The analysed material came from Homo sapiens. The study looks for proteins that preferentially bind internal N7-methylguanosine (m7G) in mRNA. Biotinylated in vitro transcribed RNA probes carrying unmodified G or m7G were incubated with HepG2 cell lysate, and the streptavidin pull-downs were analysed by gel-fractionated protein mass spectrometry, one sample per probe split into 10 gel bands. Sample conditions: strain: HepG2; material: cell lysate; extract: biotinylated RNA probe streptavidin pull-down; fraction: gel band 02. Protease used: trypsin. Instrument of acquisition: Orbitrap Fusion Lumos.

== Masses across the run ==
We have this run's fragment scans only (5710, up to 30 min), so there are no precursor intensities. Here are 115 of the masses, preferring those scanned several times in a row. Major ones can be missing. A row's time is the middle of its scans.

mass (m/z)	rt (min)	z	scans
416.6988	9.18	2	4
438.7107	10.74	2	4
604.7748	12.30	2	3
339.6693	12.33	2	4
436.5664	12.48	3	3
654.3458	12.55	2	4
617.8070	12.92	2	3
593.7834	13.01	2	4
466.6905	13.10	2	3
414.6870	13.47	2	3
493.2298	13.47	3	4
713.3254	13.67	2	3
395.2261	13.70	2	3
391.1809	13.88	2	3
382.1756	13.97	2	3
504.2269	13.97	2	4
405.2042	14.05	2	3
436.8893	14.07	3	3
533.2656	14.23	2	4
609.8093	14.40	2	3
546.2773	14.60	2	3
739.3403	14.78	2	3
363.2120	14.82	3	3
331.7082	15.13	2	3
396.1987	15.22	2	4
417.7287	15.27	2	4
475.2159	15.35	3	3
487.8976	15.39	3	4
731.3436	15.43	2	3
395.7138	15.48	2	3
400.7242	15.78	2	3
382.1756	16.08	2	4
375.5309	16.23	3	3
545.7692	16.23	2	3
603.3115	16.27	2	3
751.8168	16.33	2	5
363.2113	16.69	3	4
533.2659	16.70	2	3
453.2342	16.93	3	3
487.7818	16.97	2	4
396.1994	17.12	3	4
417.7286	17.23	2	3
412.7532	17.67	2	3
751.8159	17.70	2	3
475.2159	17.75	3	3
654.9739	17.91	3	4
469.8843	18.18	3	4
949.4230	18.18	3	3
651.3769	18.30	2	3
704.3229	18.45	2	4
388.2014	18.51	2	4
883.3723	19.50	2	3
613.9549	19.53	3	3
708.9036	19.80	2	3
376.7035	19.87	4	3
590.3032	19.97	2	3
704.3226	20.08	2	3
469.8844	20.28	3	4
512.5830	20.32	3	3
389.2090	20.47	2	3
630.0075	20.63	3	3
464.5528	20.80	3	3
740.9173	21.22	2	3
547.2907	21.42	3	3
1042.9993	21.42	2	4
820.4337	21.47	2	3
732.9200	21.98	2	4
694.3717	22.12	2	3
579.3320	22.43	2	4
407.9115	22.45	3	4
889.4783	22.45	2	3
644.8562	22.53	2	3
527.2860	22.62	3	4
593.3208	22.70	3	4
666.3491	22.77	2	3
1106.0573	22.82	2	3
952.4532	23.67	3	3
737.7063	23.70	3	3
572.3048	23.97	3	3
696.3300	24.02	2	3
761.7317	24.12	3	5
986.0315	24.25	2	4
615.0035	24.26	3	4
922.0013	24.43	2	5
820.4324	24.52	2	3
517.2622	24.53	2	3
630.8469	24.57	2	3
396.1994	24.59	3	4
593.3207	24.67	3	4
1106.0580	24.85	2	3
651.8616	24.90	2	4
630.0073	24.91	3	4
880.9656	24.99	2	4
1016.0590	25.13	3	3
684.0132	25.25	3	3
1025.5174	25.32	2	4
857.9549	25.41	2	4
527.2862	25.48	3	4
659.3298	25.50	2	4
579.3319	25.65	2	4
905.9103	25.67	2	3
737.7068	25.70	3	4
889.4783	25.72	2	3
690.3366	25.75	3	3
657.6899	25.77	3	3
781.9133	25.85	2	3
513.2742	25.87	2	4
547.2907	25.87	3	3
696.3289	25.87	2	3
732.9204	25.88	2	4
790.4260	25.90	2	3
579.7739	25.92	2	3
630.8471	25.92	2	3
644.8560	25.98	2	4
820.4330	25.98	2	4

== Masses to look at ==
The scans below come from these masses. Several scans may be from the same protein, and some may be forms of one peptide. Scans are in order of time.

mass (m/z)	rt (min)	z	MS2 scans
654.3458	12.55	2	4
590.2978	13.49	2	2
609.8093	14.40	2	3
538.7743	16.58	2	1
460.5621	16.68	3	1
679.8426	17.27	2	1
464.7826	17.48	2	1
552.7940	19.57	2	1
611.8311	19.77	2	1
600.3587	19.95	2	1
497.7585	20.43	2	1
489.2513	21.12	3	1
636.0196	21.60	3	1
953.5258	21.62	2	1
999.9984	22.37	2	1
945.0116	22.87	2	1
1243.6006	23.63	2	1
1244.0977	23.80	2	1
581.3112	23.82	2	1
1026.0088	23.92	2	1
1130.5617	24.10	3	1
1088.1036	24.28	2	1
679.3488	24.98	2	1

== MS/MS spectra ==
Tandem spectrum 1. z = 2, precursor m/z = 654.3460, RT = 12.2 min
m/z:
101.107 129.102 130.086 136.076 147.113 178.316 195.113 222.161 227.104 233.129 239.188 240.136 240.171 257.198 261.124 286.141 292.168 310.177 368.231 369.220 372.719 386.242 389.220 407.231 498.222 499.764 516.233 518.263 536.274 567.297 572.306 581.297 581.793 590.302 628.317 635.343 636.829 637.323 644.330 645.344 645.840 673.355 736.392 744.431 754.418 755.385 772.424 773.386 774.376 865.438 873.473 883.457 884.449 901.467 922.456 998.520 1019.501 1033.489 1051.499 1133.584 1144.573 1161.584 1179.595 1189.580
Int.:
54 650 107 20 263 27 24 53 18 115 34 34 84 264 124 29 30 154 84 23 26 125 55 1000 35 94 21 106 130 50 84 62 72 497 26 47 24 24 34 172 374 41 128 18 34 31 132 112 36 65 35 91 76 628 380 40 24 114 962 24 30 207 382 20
Ranked matches: {"KKEGETVEPYK": "99%"}
Peak identities: 101.107: a(1), 129.102: y(1)-H2O, 130.086: y(1)-NH3, 136.076: imm(Y), 147.113: y(1), 227.104: internal EP, 233.129: internal PY-CO, 239.188: b(2)-H2O, 240.171: b(2)-NH3, 257.198: b(2), 261.124: internal PY, 292.168: y(2)-H2O, 310.177: y(2), 368.231: b(3)-H2O, 386.242: b(3), 389.220: y(3)-H2O, 407.231: y(3), 499.764: b(9) 2+, 518.263: y(4)-H2O, 536.274: y(4), 572.306: b(5), 581.297: b(10) 2+, 581.793: y(10)-NH3 2+, 590.302: y(10) 2+, 635.343: y(5), 645.344: prec-H2O 2+, 645.840: prec-NH3 2+, 673.355: b(6), 736.392: y(6), 744.431: a(7), 754.418: b(7)-H2O, 772.424: b(7), 865.438: y(7), 873.473: a(8), 883.457: b(8)-H2O, 901.467: b(8), 922.456: y(8), 998.520: b(9), 1033.489: y(9)-H2O, 1051.499: y(9), 1133.584: a(10), 1161.584: b(10), 1179.595: y(10)

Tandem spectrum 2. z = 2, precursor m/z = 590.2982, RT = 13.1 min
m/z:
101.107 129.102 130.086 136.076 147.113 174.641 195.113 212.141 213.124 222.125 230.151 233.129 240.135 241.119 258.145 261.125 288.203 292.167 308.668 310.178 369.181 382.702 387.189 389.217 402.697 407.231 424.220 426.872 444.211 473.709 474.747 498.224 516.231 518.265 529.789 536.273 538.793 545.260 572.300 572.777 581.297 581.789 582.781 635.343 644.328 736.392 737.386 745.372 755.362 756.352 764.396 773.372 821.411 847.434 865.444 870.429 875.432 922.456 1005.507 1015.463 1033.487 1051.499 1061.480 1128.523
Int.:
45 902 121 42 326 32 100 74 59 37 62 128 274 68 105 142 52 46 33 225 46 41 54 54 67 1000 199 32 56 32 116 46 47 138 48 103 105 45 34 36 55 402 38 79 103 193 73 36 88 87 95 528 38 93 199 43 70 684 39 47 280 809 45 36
Compared with scan 1, the neutral mass is about 128.10 Da lighter. Shared peaks include scan 1's y(1), y(2), y(3), y(4), y(5), y(6), y(8) and y(9). Moved by the same mass: scan 1's b(3) to 258.145 (b(2) here), b(5) to 444.211 (b(4) here), b(6) to 545.260 (b(5) here), b(7) to 644.328 (b(6) here), b(8) to 773.372 (b(7) here).
Ranked matches: {"KEGETVEPYK": "99%"}
Peak identities: 101.107: a(1), 129.102: y(1)-H2O, 130.086: y(1)-NH3, 136.076: imm(Y), 147.113: y(1), 230.151: a(2), 233.129: internal PY-CO, 240.135: b(2)-H2O, 241.119: b(2)-NH3, 258.145: b(2), 261.125: internal PY, 292.167: y(2)-H2O, 310.178: y(2), 387.189: b(7) 2+, 389.217: y(3)-H2O, 407.231: y(3), 424.220: y(7)-H2O 2+, 444.211: b(4), 518.265: y(4)-H2O, 536.273: y(4), 545.260: b(5), 581.297: prec-H2O 2+, 581.789: prec-NH3 2+, 635.343: y(5), 644.328: b(6), 736.392: y(6), 745.372: a(7), 755.362: b(7)-H2O, 756.352: b(7)-NH3, 773.372: b(7), 870.429: b(8), 922.456: y(8), 1033.487: b(9), 1051.499: y(9)

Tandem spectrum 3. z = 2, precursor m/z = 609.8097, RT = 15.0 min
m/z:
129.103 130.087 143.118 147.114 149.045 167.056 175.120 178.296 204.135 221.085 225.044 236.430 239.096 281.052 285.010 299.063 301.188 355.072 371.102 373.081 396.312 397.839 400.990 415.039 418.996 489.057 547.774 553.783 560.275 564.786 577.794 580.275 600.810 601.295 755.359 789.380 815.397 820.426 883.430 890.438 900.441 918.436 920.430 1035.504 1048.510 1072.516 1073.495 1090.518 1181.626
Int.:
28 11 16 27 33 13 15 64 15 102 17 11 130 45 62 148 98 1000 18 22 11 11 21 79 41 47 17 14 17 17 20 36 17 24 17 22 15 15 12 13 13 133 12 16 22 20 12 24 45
Ranked matches: {"VAFERGEEPGK": "99%"}
Peak identities: 129.103: y(1)-H2O, 130.087: y(1)-NH3, 143.118: a(2), 147.114: y(1), 204.135: y(2), 301.188: y(3), 560.275: y(10) 2+, 600.810: prec-H2O 2+, 601.295: prec-NH3 2+, 883.430: y(8)-H2O, 890.438: a(8), 918.436: b(8), 1048.510: y(9), 1072.516: b(10)

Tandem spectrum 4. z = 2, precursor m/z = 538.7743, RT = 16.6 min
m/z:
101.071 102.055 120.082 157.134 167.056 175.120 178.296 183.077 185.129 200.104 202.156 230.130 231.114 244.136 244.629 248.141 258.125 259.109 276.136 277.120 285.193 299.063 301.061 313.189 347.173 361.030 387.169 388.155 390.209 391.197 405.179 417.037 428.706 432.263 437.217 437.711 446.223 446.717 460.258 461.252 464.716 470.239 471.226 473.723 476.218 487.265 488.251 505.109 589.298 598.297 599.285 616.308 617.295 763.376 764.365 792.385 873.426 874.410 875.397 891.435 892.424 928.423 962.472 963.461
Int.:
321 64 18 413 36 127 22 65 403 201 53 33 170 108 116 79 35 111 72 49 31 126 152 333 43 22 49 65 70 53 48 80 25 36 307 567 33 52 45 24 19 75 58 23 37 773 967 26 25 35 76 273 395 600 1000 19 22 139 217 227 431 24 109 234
Ranked matches: {"LAQFEPSQ[+0.9840]R": "98%"}
Peak identities: 101.071: imm(Q), 102.055: imm(E), 120.082: imm(F), 157.134: a(2), 175.120: y(1), 185.129: b(2), 200.104: internal AQ, 244.629: y(4) 2+, 248.141: internal QF-CO, 259.109: internal FE-H2O, 276.136: internal QF, 277.120: internal FE, 285.193: a(3), 313.189: b(3), 347.173: internal AQF, 387.169: internal QFE-H2O, 391.197: y(3), 405.179: internal QFE, 432.263: a(4), 437.711: y(7)-H2O 2+, 446.717: y(7) 2+, 460.258: b(4), 470.239: y(4)-H2O, 471.226: y(4)-NH3, 473.723: y(8)-NH3 2+, 476.218: internal AQFE, 488.251: y(4), 589.298: b(5), 599.285: y(5)-H2O, 617.295: y(5), 764.365: y(6), 874.410: y(7)-H2O, 875.397: y(7)-NH3, 892.424: y(7), 963.461: y(8)

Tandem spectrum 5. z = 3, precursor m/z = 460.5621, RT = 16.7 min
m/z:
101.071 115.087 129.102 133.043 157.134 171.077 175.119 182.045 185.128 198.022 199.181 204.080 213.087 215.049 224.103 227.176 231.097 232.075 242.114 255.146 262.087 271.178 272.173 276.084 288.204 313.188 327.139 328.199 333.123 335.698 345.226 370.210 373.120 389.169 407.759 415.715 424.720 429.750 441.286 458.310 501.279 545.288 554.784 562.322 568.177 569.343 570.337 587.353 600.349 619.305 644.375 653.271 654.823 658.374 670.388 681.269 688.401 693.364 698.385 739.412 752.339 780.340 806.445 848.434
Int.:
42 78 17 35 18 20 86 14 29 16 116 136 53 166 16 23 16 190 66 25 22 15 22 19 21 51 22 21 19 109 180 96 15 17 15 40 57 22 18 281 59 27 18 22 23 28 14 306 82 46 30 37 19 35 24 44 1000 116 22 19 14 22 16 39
Ranked matches: {"AAEC[+57.0215]NIVVTQPR with a sodium ion in place of a proton (+21.982 Da); the site is not settled": "40%", "another sequence or form": "60%"}
Peak identities: 101.071: imm(Q), 115.087: a(2), 133.043: imm(C(cam)), 175.119: y(1), 255.146: y(2)-NH3, 272.173: y(2), 501.279: y(4), 568.177: b(5), 600.349: y(5), 619.305: y(10) 2+, 653.271: a(6), 654.823: y(11) 2+, 681.269: b(6), 752.339: a(7), 780.340: b(7)

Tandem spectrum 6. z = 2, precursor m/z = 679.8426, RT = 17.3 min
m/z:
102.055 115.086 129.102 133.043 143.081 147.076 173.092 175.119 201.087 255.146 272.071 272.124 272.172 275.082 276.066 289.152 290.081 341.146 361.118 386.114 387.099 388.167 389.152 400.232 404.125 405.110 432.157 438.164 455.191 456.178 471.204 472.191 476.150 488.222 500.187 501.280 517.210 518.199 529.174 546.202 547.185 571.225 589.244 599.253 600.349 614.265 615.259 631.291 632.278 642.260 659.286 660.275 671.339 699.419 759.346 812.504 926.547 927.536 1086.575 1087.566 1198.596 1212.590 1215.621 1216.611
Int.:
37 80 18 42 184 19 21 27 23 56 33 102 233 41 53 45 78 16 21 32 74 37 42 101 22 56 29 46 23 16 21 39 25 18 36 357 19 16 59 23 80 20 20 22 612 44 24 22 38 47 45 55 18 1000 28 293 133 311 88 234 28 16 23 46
Ranked matches: {"AAEC[+57.0215]N[+0.9840]IVVTQPR": "98%"}
Peak identities: 102.055: imm(E), 115.086: a(2), 133.043: imm(C(cam)), 143.081: b(2), 173.092: internal AE-CO, 175.119: y(1), 201.087: internal AE, 255.146: y(2)-NH3, 272.071: internal EC[+57.0215]-H2O, 272.124: b(3), 272.172: y(2), 276.066: internal C[+57.0215]N[+0.9840], 290.081: internal EC[+57.0215], 361.118: internal AEC[+57.0215], 387.099: internal EC[+57.0215]N[+0.9840]-H2O, 389.152: internal C[+57.0215]N[+0.9840]I, 400.232: y(3), 405.110: internal EC[+57.0215]N[+0.9840], 432.157: b(4), 476.150: internal AEC[+57.0215]N[+0.9840], 488.222: internal C[+57.0215]N[+0.9840]IV, 501.280: y(4), 529.174: b(5)-H2O, 547.185: b(5), 600.349: y(5), 632.278: a(6), 642.260: b(6)-H2O, 660.275: b(6), 671.339: prec-NH3 2+, 699.419: y(6), 759.346: b(7), 812.504: y(7), 927.536: y(8), 1087.566: y(9), 1198.596: y(10)-H2O, 1216.611: y(10)

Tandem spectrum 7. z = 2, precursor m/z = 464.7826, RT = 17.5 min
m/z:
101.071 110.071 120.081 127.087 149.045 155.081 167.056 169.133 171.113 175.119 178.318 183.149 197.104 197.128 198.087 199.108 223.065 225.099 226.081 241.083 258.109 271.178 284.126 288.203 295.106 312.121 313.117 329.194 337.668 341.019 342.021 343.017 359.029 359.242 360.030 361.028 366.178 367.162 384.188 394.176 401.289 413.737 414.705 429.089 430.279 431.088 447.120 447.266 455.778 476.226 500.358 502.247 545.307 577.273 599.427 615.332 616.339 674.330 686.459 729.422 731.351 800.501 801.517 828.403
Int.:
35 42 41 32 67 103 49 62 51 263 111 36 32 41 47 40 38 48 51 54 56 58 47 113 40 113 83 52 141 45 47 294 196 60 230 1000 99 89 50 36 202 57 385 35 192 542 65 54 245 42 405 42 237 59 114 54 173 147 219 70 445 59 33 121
Ranked matches: {"QNSVVIIR": "99%"}
Peak identities: 101.071: a(1), 175.119: y(1), 225.099: b(2)-H2O, 226.081: b(2)-NH3, 271.178: y(2)-NH3, 288.203: y(2), 313.117: b(3)-NH3, 401.289: y(3), 455.778: prec-H2O 2+, 500.358: y(4), 599.427: y(5), 686.459: y(6), 800.501: y(7)

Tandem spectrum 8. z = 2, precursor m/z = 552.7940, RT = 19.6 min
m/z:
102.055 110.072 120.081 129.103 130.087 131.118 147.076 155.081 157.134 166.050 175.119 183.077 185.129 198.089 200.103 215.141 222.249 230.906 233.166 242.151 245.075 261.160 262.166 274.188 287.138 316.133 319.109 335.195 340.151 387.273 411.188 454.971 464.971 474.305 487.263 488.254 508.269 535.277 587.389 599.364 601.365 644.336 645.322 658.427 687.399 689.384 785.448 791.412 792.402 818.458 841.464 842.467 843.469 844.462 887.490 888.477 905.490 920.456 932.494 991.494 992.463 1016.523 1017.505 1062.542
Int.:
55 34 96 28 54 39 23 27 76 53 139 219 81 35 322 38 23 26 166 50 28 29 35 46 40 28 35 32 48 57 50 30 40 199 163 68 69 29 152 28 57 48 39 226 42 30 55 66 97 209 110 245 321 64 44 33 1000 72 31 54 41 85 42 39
Ranked matches: {"AQSC[+57.0215]ALSLVR": "99%"}
Peak identities: 157.134: internal AL-CO, 175.119: y(1), 183.077: b(2)-NH3, 185.129: internal AL, 200.103: b(2), 274.188: y(2), 287.138: b(3), 319.109: internal SC[+57.0215]A, 387.273: y(3), 474.305: y(4), 508.269: y(9)-H2O 2+, 587.389: y(5), 658.427: y(6), 818.458: y(7), 905.490: y(8), 1016.523: y(9)-NH3

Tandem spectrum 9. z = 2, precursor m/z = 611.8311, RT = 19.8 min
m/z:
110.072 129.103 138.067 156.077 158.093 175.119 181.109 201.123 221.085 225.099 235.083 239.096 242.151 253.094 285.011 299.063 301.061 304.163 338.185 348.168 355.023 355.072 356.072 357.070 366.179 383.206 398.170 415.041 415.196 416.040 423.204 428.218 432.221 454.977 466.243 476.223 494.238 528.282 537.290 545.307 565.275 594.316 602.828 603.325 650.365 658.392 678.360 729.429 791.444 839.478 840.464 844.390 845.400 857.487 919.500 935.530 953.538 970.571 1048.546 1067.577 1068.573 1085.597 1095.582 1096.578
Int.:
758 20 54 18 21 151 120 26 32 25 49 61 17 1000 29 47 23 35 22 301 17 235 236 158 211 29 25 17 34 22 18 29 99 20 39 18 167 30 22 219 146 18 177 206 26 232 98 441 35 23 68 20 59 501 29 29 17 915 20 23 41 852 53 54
Ranked matches: {"HDLQAILQER": "99%"}
Peak identities: 110.072: imm(H), 158.093: y(1)-NH3, 175.119: y(1), 225.099: a(2), 235.083: b(2)-H2O, 242.151: internal LQ, 253.094: b(2), 304.163: y(2), 338.185: a(3), 348.168: b(3)-H2O, 366.179: b(3), 415.196: y(3)-NH3, 428.218: internal DLQA, 432.221: y(3), 466.243: a(4), 476.223: b(4)-H2O, 494.238: b(4), 528.282: y(4)-NH3, 545.307: y(4), 565.275: b(5), 602.828: prec-H2O 2+, 603.325: prec-NH3 2+, 650.365: a(6), 658.392: y(5), 678.360: b(6), 729.429: y(6), 791.444: b(7), 839.478: y(7)-H2O, 840.464: y(7)-NH3, 857.487: y(7), 919.500: b(8), 953.538: y(8)-NH3, 970.571: y(8), 1048.546: b(9), 1068.573: y(9)-NH3, 1085.597: y(9)

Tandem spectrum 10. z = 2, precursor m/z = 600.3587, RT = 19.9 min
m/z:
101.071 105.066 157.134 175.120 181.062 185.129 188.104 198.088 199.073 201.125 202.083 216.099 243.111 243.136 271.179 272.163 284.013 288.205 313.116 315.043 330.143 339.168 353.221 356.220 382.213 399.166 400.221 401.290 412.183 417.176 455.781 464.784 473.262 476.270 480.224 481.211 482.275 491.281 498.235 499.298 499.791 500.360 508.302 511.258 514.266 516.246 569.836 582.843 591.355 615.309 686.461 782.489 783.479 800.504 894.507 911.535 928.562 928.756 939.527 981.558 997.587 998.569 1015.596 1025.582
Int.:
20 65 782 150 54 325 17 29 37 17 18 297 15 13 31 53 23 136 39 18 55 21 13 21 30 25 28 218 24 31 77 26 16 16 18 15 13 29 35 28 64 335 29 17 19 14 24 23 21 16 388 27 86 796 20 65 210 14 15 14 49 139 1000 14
Relative to scan 7, the neutral mass is about 271.15 Da heavier. The peaks in common include that scan's y(1), y(2), y(3), y(4), y(6) and y(7).
Ranked matches: {"AISQNSVVIIR": "99%"}
Peak identities: 101.071: imm(Q), 157.134: a(2), 175.120: y(1), 185.129: b(2), 188.104: internal SQ-CO, 198.088: internal SQ-H2O, 201.125: internal IS, 202.083: internal NS, 216.099: internal SQ, 243.111: internal QN, 271.179: y(2)-NH3, 272.163: b(3), 288.205: y(2), 330.143: internal SQN, 382.213: b(4)-H2O, 400.221: b(4), 401.290: y(3), 417.176: internal SQNS, 455.781: y(8)-H2O 2+, 464.784: y(8) 2+, 499.298: y(9)-H2O 2+, 499.791: y(9)-NH3 2+, 500.360: y(4), 508.302: y(9) 2+, 514.266: b(5), 591.355: prec-H2O 2+, 686.461: y(6), 782.489: y(7)-H2O, 783.479: y(7)-NH3, 800.504: y(7), 894.507: b(9)-H2O, 911.535: y(8)-NH3, 928.562: y(8), 997.587: y(9)-H2O, 998.569: y(9)-NH3, 1015.596: y(9)

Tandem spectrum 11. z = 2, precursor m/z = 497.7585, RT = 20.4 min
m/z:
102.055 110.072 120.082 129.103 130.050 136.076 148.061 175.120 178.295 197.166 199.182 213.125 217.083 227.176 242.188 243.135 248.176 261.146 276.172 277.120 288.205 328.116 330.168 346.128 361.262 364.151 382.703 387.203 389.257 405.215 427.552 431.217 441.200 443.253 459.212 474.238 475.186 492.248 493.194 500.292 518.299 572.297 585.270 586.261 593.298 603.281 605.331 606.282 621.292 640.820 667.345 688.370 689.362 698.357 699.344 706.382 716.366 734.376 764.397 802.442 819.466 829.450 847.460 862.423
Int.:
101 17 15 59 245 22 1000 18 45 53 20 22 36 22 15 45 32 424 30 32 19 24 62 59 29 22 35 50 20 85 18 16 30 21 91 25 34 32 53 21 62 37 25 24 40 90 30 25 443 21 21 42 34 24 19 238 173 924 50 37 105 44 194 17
Ranked matches: {"KFESEILE": "99%"}
Peak identities: 102.055: imm(E), 120.082: imm(F), 130.050: y(1)-H2O, 148.061: y(1), 199.182: internal IL-CO, 217.083: internal ES, 227.176: internal IL, 243.135: y(2)-H2O, 248.176: a(2), 261.146: y(2), 276.172: b(2), 277.120: internal FE, 328.116: internal ESE-H2O, 330.168: internal SEI, 346.128: internal ESE, 364.151: internal FES, 387.203: b(3)-H2O, 405.215: b(3), 443.253: internal SEIL, 459.212: internal ESEI, 474.238: b(4)-H2O, 492.248: b(4), 493.194: internal FESE, 572.297: y(5)-H2O, 593.298: a(5), 603.281: b(5)-H2O, 621.292: b(5), 706.382: a(6), 716.366: b(6)-H2O, 734.376: b(6), 819.466: a(7), 829.450: b(7)-H2O, 847.460: b(7)

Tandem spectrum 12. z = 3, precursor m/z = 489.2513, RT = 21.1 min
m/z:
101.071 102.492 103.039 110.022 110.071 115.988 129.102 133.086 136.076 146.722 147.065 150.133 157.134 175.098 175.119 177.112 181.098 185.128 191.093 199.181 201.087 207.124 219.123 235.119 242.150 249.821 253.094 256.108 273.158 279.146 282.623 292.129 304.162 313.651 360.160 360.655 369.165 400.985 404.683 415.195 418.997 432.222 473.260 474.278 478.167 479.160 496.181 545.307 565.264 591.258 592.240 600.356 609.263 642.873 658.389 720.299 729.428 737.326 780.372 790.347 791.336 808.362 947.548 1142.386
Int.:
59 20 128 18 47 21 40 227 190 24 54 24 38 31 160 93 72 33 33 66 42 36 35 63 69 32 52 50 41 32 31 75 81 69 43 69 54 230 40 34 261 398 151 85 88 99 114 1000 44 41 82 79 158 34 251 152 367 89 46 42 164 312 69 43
Relative to scan 9, the neutral mass is about 243.08 Da heavier. The peaks in common include scan 9's y(1), y(2), y(3), y(4), y(5) and y(6). Moved by the same mass: scan 9's b(2) to 496.181 (b(4) here), b(3) to 609.263 (b(5) here), b(4) to 737.326 (b(6) here), b(5) to 808.362 (b(7) here).
Ranked matches: {"QDHDLQAILQER": "99%"}
Peak identities: 101.071: a(1), 110.071: imm(H), 157.134: internal AI-CO, 175.119: y(1), 185.128: internal AI, 242.150: internal LQ, 253.094: internal DH, 273.158: y(4) 2+, 304.162: y(2), 360.160: b(6)-H2O 2+, 360.655: b(6)-NH3 2+, 369.165: b(6) 2+, 404.683: b(7) 2+, 415.195: y(3)-NH3, 432.222: y(3), 478.167: b(4)-H2O, 479.160: b(4)-NH3, 496.181: b(4), 545.307: y(4), 591.258: b(5)-H2O, 592.240: b(5)-NH3, 609.263: b(5), 658.389: y(5), 720.299: b(6)-NH3, 729.428: y(6), 737.326: b(6), 790.347: b(7)-H2O, 791.336: b(7)-NH3, 808.362: b(7)

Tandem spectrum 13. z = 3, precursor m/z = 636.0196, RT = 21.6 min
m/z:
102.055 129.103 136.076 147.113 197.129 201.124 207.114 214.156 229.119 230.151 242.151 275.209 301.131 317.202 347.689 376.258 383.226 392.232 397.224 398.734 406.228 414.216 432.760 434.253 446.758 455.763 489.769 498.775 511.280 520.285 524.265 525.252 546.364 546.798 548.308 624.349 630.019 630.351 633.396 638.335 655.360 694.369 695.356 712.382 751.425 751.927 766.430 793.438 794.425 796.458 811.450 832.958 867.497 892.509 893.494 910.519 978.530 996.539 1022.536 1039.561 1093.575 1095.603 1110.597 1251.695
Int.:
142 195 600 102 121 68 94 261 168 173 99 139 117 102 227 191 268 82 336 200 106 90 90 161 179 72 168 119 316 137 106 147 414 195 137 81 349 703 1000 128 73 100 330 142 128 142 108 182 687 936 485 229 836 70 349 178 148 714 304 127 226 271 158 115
Ranked matches: {"QLYHLGVVEAYSGLTKK": "99%"}
Peak identities: 102.055: imm(E), 129.103: y(1)-H2O, 136.076: imm(Y), 147.113: y(1), 201.124: internal VE-CO, 214.156: a(2), 229.119: internal VE, 230.151: internal TK, 242.151: b(2), 275.209: y(2), 301.131: internal YH, 317.202: y(6) 2+, 347.689: b(6)-H2O 2+, 376.258: y(3), 397.224: b(7)-H2O 2+, 398.734: y(7) 2+, 406.228: b(7) 2+, 414.216: internal LYH, 434.253: y(8) 2+, 446.758: b(8)-H2O 2+, 455.763: b(8) 2+, 489.769: y(9)-H2O 2+, 498.775: y(9) 2+, 511.280: b(9)-H2O 2+, 520.285: b(9) 2+, 524.265: b(4)-H2O, 525.252: b(4)-NH3, 546.364: y(5), 546.798: b(10)-H2O 2+, 548.308: y(10) 2+, 630.019: prec-H2O 3+, 630.351: prec-NH3 3+, 633.396: y(6), 638.335: b(5)-NH3, 655.360: b(5), 694.369: b(6)-H2O, 695.356: b(6)-NH3, 712.382: b(6), 751.425: y(14) 2+, 751.927: y(14) 2+ iso1, 793.438: b(7)-H2O, 794.425: b(7)-NH3, 796.458: y(7), 811.450: b(7), 832.958: y(15) 2+, 867.497: y(8), 892.509: b(8)-H2O, 893.494: b(8)-NH3, 910.519: b(8), 978.530: y(9)-H2O, 996.539: y(9), 1022.536: b(9)-NH3, 1039.561: b(9), 1093.575: b(10)-NH3, 1095.603: y(10), 1110.597: b(10), 1251.695: y(12)

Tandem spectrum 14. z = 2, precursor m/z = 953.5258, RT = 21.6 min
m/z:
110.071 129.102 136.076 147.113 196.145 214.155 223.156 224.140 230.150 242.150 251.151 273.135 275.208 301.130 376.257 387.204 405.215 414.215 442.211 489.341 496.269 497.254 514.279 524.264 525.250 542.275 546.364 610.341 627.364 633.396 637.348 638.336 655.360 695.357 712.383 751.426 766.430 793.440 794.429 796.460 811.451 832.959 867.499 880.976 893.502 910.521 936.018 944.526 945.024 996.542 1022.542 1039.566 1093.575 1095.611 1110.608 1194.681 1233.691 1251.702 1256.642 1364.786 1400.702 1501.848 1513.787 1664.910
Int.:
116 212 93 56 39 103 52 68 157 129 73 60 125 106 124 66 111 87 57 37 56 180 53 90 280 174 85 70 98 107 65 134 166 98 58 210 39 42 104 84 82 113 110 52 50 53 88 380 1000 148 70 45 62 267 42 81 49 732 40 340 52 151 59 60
Same neutral mass as scan 13, in a different charge state and at about the same time. The peaks in common include that scan's y(6), y(7), y(8), y(9), y(10), y(12), y(14) 2+ and y(15) 2+.
Ranked matches: {"QLYHLGVVEAYSGLTKK": "99%"}
Peak identities: 110.071: imm(H), 129.102: y(1)-H2O, 136.076: imm(Y), 147.113: y(1), 214.155: a(2), 223.156: internal HL-CO, 224.140: b(2)-H2O, 230.150: internal TK, 242.150: b(2), 251.151: internal HL, 273.135: internal YH-CO, 275.208: y(2), 301.130: internal YH, 376.257: y(3), 387.204: b(3)-H2O, 405.215: b(3), 414.215: internal LYH, 489.341: y(4), 514.279: a(4), 524.264: b(4)-H2O, 525.250: b(4)-NH3, 542.275: b(4), 546.364: y(5), 627.364: a(5), 633.396: y(6), 637.348: b(5)-H2O, 638.336: b(5)-NH3, 655.360: b(5), 695.357: b(6)-NH3, 712.383: b(6), 751.426: y(14) 2+, 793.440: b(7)-H2O, 794.429: b(7)-NH3, 796.460: y(7), 811.451: b(7), 832.959: y(15) 2+, 867.499: y(8), 893.502: b(8)-NH3, 910.521: b(8), 944.526: prec-H2O 2+, 945.024: prec-NH3 2+, 996.542: y(9), 1022.542: b(9)-NH3, 1039.566: b(9), 1093.575: b(10)-NH3, 1095.611: y(10), 1110.608: b(10), 1194.681: y(11), 1233.691: y(12)-H2O, 1251.702: y(12), 1256.642: b(11)-NH3, 1364.786: y(13), 1400.702: b(13)-NH3, 1501.848: y(14), 1513.787: b(14)-NH3, 1664.910: y(15)

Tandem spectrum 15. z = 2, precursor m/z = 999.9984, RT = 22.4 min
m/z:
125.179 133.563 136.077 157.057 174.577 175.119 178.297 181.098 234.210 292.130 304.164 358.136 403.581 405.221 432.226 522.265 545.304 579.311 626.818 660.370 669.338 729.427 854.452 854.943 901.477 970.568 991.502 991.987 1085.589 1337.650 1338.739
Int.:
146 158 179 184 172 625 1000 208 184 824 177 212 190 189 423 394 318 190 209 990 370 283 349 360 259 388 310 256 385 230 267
Compared with scan 12, this peptide measures about 533.25 Da heavier. The peaks in common include that scan's y(1), y(2), y(3), y(4) and y(6).
Ranked matches: {"YQLEQDHDLQAILQER": "99%"}
Peak identities: 136.077: imm(Y), 175.119: y(1), 292.130: b(2), 304.164: y(2), 405.221: b(3), 432.226: y(3), 545.304: y(4), 669.338: y(11) 2+, 729.427: y(6), 854.452: y(14) 2+, 970.568: y(8), 991.502: prec-NH3 2+, 1085.589: y(9)

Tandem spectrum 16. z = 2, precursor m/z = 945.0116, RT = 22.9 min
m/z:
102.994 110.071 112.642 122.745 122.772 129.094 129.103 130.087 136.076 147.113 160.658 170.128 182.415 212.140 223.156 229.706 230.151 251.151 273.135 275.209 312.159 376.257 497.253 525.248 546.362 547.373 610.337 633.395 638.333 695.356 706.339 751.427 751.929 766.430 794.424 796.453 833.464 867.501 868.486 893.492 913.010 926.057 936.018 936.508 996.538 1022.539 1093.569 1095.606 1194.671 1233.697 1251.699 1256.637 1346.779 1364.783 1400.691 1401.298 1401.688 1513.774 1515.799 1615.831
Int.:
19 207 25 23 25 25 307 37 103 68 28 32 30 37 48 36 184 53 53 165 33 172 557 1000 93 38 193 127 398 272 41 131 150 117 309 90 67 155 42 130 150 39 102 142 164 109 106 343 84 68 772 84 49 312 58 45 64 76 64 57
Relative to scan 13, this peptide measures about 17.03 Da lighter. Recurring here: that scan's y(5), y(6), y(7), y(8), y(9), y(10), y(12) and y(14) 2+. Shifted by that mass: scan 13's b(5) to 638.333, b(6) to 695.356, b(7) to 794.424, b(8) to 893.492, b(9) to 1022.539.
Ranked matches: {"[-17.0265]-QLYHLGVVEAYSGLTKK": "99%"}
Peak identities: 110.071: imm(H), 129.103: y(1)-H2O, 130.087: y(1)-NH3, 136.076: imm(Y), 147.113: y(1), 212.140: internal TK-H2O, 223.156: internal HL-CO, 230.151: internal TK, 251.151: internal HL, 275.209: y(2), 376.257: y(3), 497.253: a(4), 525.248: b(4), 546.362: y(5), 610.337: a(5), 633.395: y(6), 638.333: b(5), 695.356: b(6), 751.427: y(14) 2+, 751.929: y(14) 2+ iso1, 766.430: a(7), 794.424: b(7), 796.453: y(7), 867.501: y(8), 893.492: b(8), 936.018: prec-H2O 2+, 936.508: prec-NH3 2+, 996.538: y(9), 1022.539: b(9), 1093.569: b(10), 1095.606: y(10), 1194.671: y(11), 1233.697: y(12)-H2O, 1251.699: y(12), 1256.637: b(11), 1346.779: y(13)-H2O, 1364.783: y(13), 1400.691: b(13), 1401.688: b(13) iso1, 1513.774: b(14)

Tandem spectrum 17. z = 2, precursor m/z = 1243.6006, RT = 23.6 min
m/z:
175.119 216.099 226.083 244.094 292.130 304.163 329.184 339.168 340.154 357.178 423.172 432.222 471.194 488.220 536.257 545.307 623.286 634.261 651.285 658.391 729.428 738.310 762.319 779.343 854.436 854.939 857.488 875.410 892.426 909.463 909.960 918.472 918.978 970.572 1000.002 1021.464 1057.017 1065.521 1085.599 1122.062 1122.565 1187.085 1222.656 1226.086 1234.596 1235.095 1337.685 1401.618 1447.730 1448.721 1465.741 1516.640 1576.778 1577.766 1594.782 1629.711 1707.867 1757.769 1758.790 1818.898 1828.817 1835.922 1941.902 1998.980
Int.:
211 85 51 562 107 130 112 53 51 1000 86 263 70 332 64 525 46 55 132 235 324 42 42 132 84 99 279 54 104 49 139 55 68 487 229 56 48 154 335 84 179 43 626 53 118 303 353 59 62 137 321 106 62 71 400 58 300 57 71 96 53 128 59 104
Compared with scan 15, the neutral mass is about 487.20 Da heavier. Shared peaks include scan 15's y(1), y(2), y(3), y(4), y(6), y(8), y(9) and y(14) 2+. Shifted by that mass: that scan's b(2) to 779.343 (b(6) here), b(3) to 892.426 (b(7) here).
Ranked matches: {"NELMYQLEQDHDLQAILQER": "99%"}
Peak identities: 175.119: y(1), 216.099: a(2), 226.083: b(2)-H2O, 244.094: b(2), 292.130: internal YQ, 304.163: y(2), 329.184: a(3), 339.168: b(3)-H2O, 340.154: b(3)-NH3, 357.178: b(3), 423.172: internal MYQ, 432.222: y(3), 471.194: b(4)-NH3, 488.220: b(4), 536.257: internal LMYQ, 545.307: y(4), 623.286: a(5), 634.261: b(5)-NH3, 651.285: b(5), 658.391: y(5), 729.428: y(6), 762.319: b(6)-NH3, 779.343: b(6), 854.436: y(14) 2+, 854.939: y(14) 2+ iso1, 857.488: y(7), 875.410: b(7)-NH3, 892.426: b(7), 909.463: y(15)-H2O 2+, 909.960: y(15)-NH3 2+, 918.472: y(15) 2+, 918.978: y(15) 2+ iso1, 970.572: y(8), 1000.002: y(16) 2+, 1021.464: b(8), 1057.017: y(17)-NH3 2+, 1065.521: y(17) 2+, 1085.599: y(9), 1122.062: y(18) 2+, 1122.565: y(18) 2+ iso1, 1222.656: y(10), 1234.596: prec-H2O 2+, 1235.095: prec-NH3 2+, 1337.685: y(11), 1401.618: b(11), 1447.730: y(12)-H2O, 1448.721: y(12)-NH3, 1465.741: y(12), 1516.640: b(12), 1576.778: y(13)-H2O, 1577.766: y(13)-NH3, 1594.782: y(13), 1629.711: b(13), 1707.867: y(14), 1757.769: b(14), 1818.898: y(15)-NH3, 1828.817: b(15), 1835.922: y(15), 1941.902: b(16), 1998.980: y(16)

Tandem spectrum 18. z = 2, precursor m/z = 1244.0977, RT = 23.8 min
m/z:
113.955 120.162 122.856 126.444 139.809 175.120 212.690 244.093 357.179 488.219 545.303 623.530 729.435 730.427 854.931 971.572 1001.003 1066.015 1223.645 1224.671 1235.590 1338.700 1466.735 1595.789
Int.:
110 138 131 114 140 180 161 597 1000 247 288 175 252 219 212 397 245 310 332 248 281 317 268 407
Compared with scan 17, the neutral mass is about 0.99 Da heavier. The peaks in common include scan 17's b(2), b(3), b(4), y(1), y(4) and y(6). Moved by the same mass, divided by the ion's charge: that scan's y(8) to 971.572, y(10) to 1223.645, y(12) to 1466.735, y(13) to 1595.789, y(14) 2+ to 854.931.
Ranked matches: {"NELMYQLEQDHDLQ[+0.9840]AILQER": "95%"}
Peak identities: 175.120: y(1), 244.093: b(2), 357.179: b(3), 488.219: b(4), 545.303: y(4), 729.435: y(6), 854.931: y(14) 2+, 971.572: y(8), 1066.015: y(17) 2+, 1223.645: y(10), 1235.590: prec-NH3 2+, 1466.735: y(12), 1595.789: y(13)

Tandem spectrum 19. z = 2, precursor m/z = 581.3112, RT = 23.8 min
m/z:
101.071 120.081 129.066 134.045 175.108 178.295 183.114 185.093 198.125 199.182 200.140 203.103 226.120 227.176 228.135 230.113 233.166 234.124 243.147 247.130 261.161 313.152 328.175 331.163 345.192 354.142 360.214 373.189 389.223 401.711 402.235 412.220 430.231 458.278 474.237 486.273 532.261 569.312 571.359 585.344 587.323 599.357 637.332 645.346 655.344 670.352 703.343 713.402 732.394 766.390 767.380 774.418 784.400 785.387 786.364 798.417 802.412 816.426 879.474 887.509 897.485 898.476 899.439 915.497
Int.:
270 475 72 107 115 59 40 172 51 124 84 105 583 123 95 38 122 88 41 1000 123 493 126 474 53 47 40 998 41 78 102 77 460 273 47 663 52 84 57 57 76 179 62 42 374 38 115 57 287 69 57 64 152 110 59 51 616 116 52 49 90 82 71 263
Ranked matches: {"TTQVPQFILD": "99%"}
Peak identities: 101.071: imm(Q), 120.081: imm(F), 134.045: y(1), 175.108: a(2), 185.093: b(2)-H2O, 198.125: internal PQ-CO, 199.182: internal IL-CO, 200.140: internal QV-CO, 203.103: b(2), 226.120: internal PQ, 227.176: internal IL, 228.135: internal QV, 230.113: internal TQ, 233.166: internal FI-CO, 247.130: y(2), 261.161: internal FI, 313.152: b(3)-H2O, 331.163: b(3), 360.214: y(3), 373.189: internal PQF, 389.223: internal QFI, 402.235: a(4), 412.220: b(4)-H2O, 430.231: b(4), 486.273: internal PQFI, 599.357: internal PQFIL, 637.332: b(6)-H2O, 655.344: b(6), 732.394: y(6), 774.418: a(7), 784.400: b(7)-H2O, 785.387: b(7)-NH3, 802.412: b(7), 897.485: b(8)-H2O, 898.476: b(8)-NH3, 915.497: b(8)

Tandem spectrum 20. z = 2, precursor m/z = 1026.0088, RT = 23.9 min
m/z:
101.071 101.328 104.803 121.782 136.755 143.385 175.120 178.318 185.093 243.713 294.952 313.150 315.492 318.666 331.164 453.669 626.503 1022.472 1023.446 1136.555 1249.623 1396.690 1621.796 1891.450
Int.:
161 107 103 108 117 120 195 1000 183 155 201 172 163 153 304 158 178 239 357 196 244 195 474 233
Relative to scan 19, this peptide measures about 889.40 Da heavier. Shared peaks include that scan's b(3). Moved by the same mass: that scan's y(1) to 1023.446 (y(8) here), y(3) to 1249.623 (y(10) here), y(6) to 1621.796 (y(13) here).
Ranked matches: {"TTQVPQFILDDFIQ[+0.9840]NDR": "55%", "TTQVPQFILDDFIQN[+0.9840]DR": "30%", "another sequence or form": "15%"}
Peak identities for the first candidate: 101.071: imm(Q), 175.120: y(1), 185.093: b(2)-H2O, 313.150: b(3)-H2O, 331.164: b(3), 1023.446: y(8), 1249.623: y(10), 1396.690: y(11), 1621.796: y(13)

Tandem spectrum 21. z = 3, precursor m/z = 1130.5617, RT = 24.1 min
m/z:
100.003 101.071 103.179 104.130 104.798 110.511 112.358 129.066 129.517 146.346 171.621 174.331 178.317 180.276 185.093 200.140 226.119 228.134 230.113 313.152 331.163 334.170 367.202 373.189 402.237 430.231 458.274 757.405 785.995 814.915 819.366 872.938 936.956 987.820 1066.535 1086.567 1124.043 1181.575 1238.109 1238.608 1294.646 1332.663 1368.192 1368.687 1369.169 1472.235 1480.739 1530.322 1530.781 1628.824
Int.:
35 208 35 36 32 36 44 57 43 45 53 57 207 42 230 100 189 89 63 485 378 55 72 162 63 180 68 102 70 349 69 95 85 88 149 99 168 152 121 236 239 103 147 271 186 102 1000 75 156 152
Ranked matches: {"TTQVPQFILDDFIQN[+0.9840]DRAAEC[+57.0215]NIVVTQPR": "85%", "another sequence or form": "15%"}
Peak identities: 101.071: imm(Q), 185.093: b(2)-H2O, 200.140: internal QV-CO, 226.119: internal PQ, 228.134: internal QV, 230.113: internal TQ, 313.152: b(3)-H2O, 331.163: b(3), 373.189: internal PQF, 402.237: a(4), 430.231: b(4), 757.405: y(13) 2+, 814.915: y(14) 2+, 1066.535: y(18) 2+, 1086.567: y(9), 1124.043: y(19) 2+, 1181.575: y(20) 2+, 1238.109: y(21) 2+, 1238.608: y(21) 2+ iso1, 1294.646: y(22) 2+, 1368.192: y(23) 2+, 1368.687: y(23) 2+ iso1, 1472.235: y(25)-NH3 2+, 1480.739: y(25) 2+, 1628.824: y(14)

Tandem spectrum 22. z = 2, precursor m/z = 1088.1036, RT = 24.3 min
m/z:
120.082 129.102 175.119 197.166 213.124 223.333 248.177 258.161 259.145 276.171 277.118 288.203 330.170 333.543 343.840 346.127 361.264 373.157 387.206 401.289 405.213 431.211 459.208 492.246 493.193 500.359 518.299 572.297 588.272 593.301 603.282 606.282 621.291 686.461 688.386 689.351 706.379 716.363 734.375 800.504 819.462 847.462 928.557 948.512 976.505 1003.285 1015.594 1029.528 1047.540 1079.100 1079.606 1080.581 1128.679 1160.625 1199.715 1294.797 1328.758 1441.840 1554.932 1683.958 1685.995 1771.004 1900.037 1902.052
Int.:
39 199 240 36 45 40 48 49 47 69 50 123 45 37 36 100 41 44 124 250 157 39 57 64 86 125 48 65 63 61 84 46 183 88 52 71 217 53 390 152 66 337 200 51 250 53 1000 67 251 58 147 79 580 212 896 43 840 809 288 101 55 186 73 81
Relative to scan 10, the neutral mass is about 975.49 Da heavier. The peaks in common include scan 10's y(1), y(2), y(3), y(4), y(6), y(7), y(8) and y(9). Moved by the same mass: scan 10's b(2) to 1160.625 (b(10) here).
Ranked matches: {"KFESEILEAISQNSVVIIR": "99%"}
Peak identities: 120.082: imm(F), 175.119: y(1), 248.177: a(2), 258.161: b(2)-H2O, 259.145: b(2)-NH3, 276.171: b(2), 277.118: internal FE, 288.203: y(2), 330.170: internal SEI, 346.127: internal ESE, 387.206: b(3)-H2O, 401.289: y(3), 405.213: b(3), 459.208: internal ESEI, 492.246: b(4), 493.193: internal FESE, 500.359: y(4), 572.297: b(10)-NH3 2+, 603.282: b(5)-H2O, 621.291: b(5), 686.461: y(6), 706.379: a(6), 716.363: b(6)-H2O, 734.375: b(6), 800.504: y(7), 819.462: a(7), 847.462: b(7), 928.557: y(8), 948.512: a(8), 976.505: b(8), 1015.594: y(9), 1029.528: b(9)-H2O, 1047.540: b(9), 1079.100: prec-H2O 2+, 1079.606: prec-NH3 2+, 1128.679: y(10), 1160.625: b(10), 1199.715: y(11), 1328.758: y(12), 1441.840: y(13), 1554.932: y(14), 1683.958: y(15), 1771.004: y(16), 1900.037: y(17)

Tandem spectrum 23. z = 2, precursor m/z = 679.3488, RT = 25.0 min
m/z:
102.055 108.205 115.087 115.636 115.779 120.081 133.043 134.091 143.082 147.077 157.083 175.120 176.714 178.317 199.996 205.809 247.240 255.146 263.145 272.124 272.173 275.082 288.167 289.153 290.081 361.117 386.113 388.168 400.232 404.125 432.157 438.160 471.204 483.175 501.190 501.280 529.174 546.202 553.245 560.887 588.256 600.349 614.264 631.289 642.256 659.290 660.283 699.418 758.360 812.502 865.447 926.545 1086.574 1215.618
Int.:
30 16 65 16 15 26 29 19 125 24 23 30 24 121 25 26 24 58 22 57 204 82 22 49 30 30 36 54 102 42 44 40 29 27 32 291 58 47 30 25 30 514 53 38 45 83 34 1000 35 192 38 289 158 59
Against scan 6, this peptide measures about 0.99 Da lighter. The peaks in common include scan 6's b(4), y(1), y(2), y(3), y(4), y(5), y(6) and y(7). Moved by the same mass: that scan's b(5) to 546.202, b(6) to 659.290, b(7) to 758.360, y(8) to 926.545, y(9) to 1086.574.
Ranked matches: {"AAEC[+57.0215]NIVVTQPR": "99%"}
Peak identities: 102.055: imm(E), 115.087: a(2), 133.043: imm(C(cam)), 143.082: b(2), 175.120: y(1), 255.146: y(2)-NH3, 272.124: b(3), 272.173: y(2), 275.082: internal C[+57.0215]N, 290.081: internal EC[+57.0215], 361.117: internal AEC[+57.0215], 386.113: internal EC[+57.0215]N-H2O, 388.168: internal C[+57.0215]NI, 400.232: y(3), 404.125: internal EC[+57.0215]N, 432.157: b(4), 501.280: y(4), 529.174: b(5)-NH3, 546.202: b(5), 600.349: y(5), 631.289: a(6), 642.256: b(6)-NH3, 659.290: b(6), 699.418: y(6), 758.360: b(7), 812.502: y(7), 926.545: y(8), 1086.574: y(9), 1215.618: y(10)

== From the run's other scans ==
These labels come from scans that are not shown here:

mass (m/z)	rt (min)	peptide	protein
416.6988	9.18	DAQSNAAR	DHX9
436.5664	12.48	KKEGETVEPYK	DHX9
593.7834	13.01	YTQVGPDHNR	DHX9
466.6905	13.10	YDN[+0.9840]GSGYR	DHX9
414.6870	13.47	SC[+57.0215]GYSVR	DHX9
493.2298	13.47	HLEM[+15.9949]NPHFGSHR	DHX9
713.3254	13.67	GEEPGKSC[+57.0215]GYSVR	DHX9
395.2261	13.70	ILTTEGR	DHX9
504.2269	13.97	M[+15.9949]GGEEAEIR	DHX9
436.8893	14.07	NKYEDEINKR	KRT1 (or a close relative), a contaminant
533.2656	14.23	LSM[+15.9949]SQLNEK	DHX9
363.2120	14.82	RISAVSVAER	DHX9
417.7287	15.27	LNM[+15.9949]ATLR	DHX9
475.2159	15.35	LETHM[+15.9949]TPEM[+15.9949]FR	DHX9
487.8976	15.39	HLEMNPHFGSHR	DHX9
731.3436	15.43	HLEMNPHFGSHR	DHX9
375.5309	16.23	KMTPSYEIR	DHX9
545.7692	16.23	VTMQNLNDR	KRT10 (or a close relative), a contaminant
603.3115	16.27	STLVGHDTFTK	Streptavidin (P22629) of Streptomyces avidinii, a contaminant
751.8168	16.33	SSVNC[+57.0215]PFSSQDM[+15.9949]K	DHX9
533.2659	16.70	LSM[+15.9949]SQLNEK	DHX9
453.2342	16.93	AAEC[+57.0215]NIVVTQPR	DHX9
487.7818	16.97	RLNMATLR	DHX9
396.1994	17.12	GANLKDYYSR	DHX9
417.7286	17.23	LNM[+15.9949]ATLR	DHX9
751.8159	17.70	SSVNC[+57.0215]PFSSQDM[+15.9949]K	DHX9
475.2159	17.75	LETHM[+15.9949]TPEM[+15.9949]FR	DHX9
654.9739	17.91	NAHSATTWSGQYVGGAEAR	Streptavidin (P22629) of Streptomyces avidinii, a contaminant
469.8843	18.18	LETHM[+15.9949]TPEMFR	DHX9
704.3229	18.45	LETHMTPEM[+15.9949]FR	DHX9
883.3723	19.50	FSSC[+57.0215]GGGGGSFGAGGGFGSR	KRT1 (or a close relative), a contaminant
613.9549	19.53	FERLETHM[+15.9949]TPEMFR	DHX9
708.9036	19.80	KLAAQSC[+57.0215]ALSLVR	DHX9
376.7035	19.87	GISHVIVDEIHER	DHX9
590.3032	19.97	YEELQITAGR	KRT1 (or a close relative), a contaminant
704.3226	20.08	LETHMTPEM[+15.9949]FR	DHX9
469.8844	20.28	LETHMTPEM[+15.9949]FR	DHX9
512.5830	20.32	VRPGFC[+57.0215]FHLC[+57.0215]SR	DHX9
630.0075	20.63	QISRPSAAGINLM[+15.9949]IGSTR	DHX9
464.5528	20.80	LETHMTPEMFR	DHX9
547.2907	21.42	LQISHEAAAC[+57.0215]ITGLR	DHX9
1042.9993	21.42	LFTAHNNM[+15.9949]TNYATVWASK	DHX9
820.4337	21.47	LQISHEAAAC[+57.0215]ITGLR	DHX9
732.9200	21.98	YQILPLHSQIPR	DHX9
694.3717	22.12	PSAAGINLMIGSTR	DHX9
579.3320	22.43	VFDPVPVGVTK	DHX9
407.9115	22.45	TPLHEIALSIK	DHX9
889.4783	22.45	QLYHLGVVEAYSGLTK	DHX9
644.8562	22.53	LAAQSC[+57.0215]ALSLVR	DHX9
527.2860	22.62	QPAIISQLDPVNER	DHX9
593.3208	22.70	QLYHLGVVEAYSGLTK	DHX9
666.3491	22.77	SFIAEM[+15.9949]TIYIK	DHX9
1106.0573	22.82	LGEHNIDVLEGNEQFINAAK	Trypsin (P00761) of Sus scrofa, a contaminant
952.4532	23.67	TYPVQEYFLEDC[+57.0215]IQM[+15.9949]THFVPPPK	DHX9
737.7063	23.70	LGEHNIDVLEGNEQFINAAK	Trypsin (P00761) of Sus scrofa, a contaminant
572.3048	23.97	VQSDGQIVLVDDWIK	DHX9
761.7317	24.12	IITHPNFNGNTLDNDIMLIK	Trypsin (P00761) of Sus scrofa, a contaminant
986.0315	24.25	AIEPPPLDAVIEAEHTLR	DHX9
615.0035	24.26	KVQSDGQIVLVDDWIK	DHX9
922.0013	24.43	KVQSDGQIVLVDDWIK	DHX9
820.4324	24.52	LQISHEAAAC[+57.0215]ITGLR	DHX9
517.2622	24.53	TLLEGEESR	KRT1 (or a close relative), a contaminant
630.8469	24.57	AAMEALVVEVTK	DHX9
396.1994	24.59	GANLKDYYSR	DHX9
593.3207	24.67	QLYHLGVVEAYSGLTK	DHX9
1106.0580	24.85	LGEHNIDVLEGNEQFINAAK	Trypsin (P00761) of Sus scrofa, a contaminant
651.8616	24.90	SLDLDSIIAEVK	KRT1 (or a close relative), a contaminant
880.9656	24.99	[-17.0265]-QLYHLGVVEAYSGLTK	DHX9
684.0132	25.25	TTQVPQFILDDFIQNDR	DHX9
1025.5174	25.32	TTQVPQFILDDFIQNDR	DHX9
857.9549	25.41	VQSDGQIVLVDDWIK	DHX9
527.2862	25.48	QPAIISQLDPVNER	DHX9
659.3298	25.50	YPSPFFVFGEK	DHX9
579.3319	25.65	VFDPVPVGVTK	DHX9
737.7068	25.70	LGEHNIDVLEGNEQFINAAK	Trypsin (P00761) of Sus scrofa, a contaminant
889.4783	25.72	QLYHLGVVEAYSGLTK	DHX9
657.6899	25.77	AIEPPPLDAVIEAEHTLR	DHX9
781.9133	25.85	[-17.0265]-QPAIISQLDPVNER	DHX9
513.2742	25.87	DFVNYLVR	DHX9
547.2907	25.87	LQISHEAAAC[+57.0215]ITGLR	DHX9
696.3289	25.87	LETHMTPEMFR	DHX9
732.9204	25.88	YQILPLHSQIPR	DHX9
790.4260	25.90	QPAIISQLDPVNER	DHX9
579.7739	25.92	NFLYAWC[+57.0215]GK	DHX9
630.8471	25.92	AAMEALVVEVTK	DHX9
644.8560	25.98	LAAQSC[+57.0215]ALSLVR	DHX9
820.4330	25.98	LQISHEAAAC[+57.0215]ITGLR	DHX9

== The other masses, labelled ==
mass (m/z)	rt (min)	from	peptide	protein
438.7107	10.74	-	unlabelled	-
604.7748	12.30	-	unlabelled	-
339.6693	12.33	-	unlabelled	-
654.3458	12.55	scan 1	KKEGETVEPYK	DHX9
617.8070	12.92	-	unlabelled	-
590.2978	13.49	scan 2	KEGETVEPYK	DHX9
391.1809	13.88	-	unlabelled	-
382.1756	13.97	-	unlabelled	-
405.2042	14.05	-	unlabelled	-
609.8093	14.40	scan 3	VAFERGEEPGK	DHX9
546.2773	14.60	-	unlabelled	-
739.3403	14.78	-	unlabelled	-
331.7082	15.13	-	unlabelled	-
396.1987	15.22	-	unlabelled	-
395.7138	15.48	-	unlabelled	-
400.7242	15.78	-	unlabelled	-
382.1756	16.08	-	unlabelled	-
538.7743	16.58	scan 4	LAQFEPSQ[+0.9840]R	DHX9
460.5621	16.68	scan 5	AAEC[+57.0215]NIVVTQPR + a sodium ion in place of a proton (+21.982 Da) (site open) (only a guess)	DHX9, if the peptide is right
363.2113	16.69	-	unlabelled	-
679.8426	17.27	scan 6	AAEC[+57.0215]N[+0.9840]IVVTQPR	DHX9
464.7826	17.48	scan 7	QNSVVIIR	DHX9
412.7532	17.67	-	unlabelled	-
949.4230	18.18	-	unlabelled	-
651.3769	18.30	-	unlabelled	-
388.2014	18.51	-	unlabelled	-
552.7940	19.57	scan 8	AQSC[+57.0215]ALSLVR	DHX9
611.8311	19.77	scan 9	HDLQAILQER	DHX9
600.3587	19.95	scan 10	AISQNSVVIIR	DHX9
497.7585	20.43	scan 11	KFESEILE	DHX9
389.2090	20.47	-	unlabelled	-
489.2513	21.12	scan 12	QDHDLQAILQER	DHX9
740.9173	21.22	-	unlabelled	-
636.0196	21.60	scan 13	QLYHLGVVEAYSGLTKK	DHX9
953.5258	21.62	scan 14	QLYHLGVVEAYSGLTKK	DHX9
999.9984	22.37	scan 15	YQLEQDHDLQAILQER	DHX9
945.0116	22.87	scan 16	[-17.0265]-QLYHLGVVEAYSGLTKK	DHX9
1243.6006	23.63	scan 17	NELMYQLEQDHDLQAILQER	DHX9
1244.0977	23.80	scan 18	NELMYQLEQDHDLQ[+0.9840]AILQER	DHX9
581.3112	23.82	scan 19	TTQVPQFILD	DHX9
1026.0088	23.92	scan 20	TTQVPQFILDDFIQ[+0.9840]NDR (site uncertain)	DHX9
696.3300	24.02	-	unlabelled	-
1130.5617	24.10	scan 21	TTQVPQFILDDFIQN[+0.9840]DRAAEC[+57.0215]NIVVTQPR	DHX9
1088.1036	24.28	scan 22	KFESEILEAISQNSVVIIR	DHX9
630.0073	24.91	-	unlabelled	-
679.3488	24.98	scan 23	AAEC[+57.0215]NIVVTQPR	DHX9
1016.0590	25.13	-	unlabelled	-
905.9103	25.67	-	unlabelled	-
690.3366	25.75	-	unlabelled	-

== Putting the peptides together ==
- Scans 1, 2, 3, 4, 6, 7, 8, 9, 10, 11, 12, 13, 14, 15, 16, 17, 18, 19, 20, 21, 22 and 23: 18 peptides of ATP-dependent RNA helicase A (DHX9, Q08211). These scans cover residues 239-275, 315-323, 366-385, 392-410, 418-446 and 457-467 of its 1270 residues. Scan 5 may belong here too.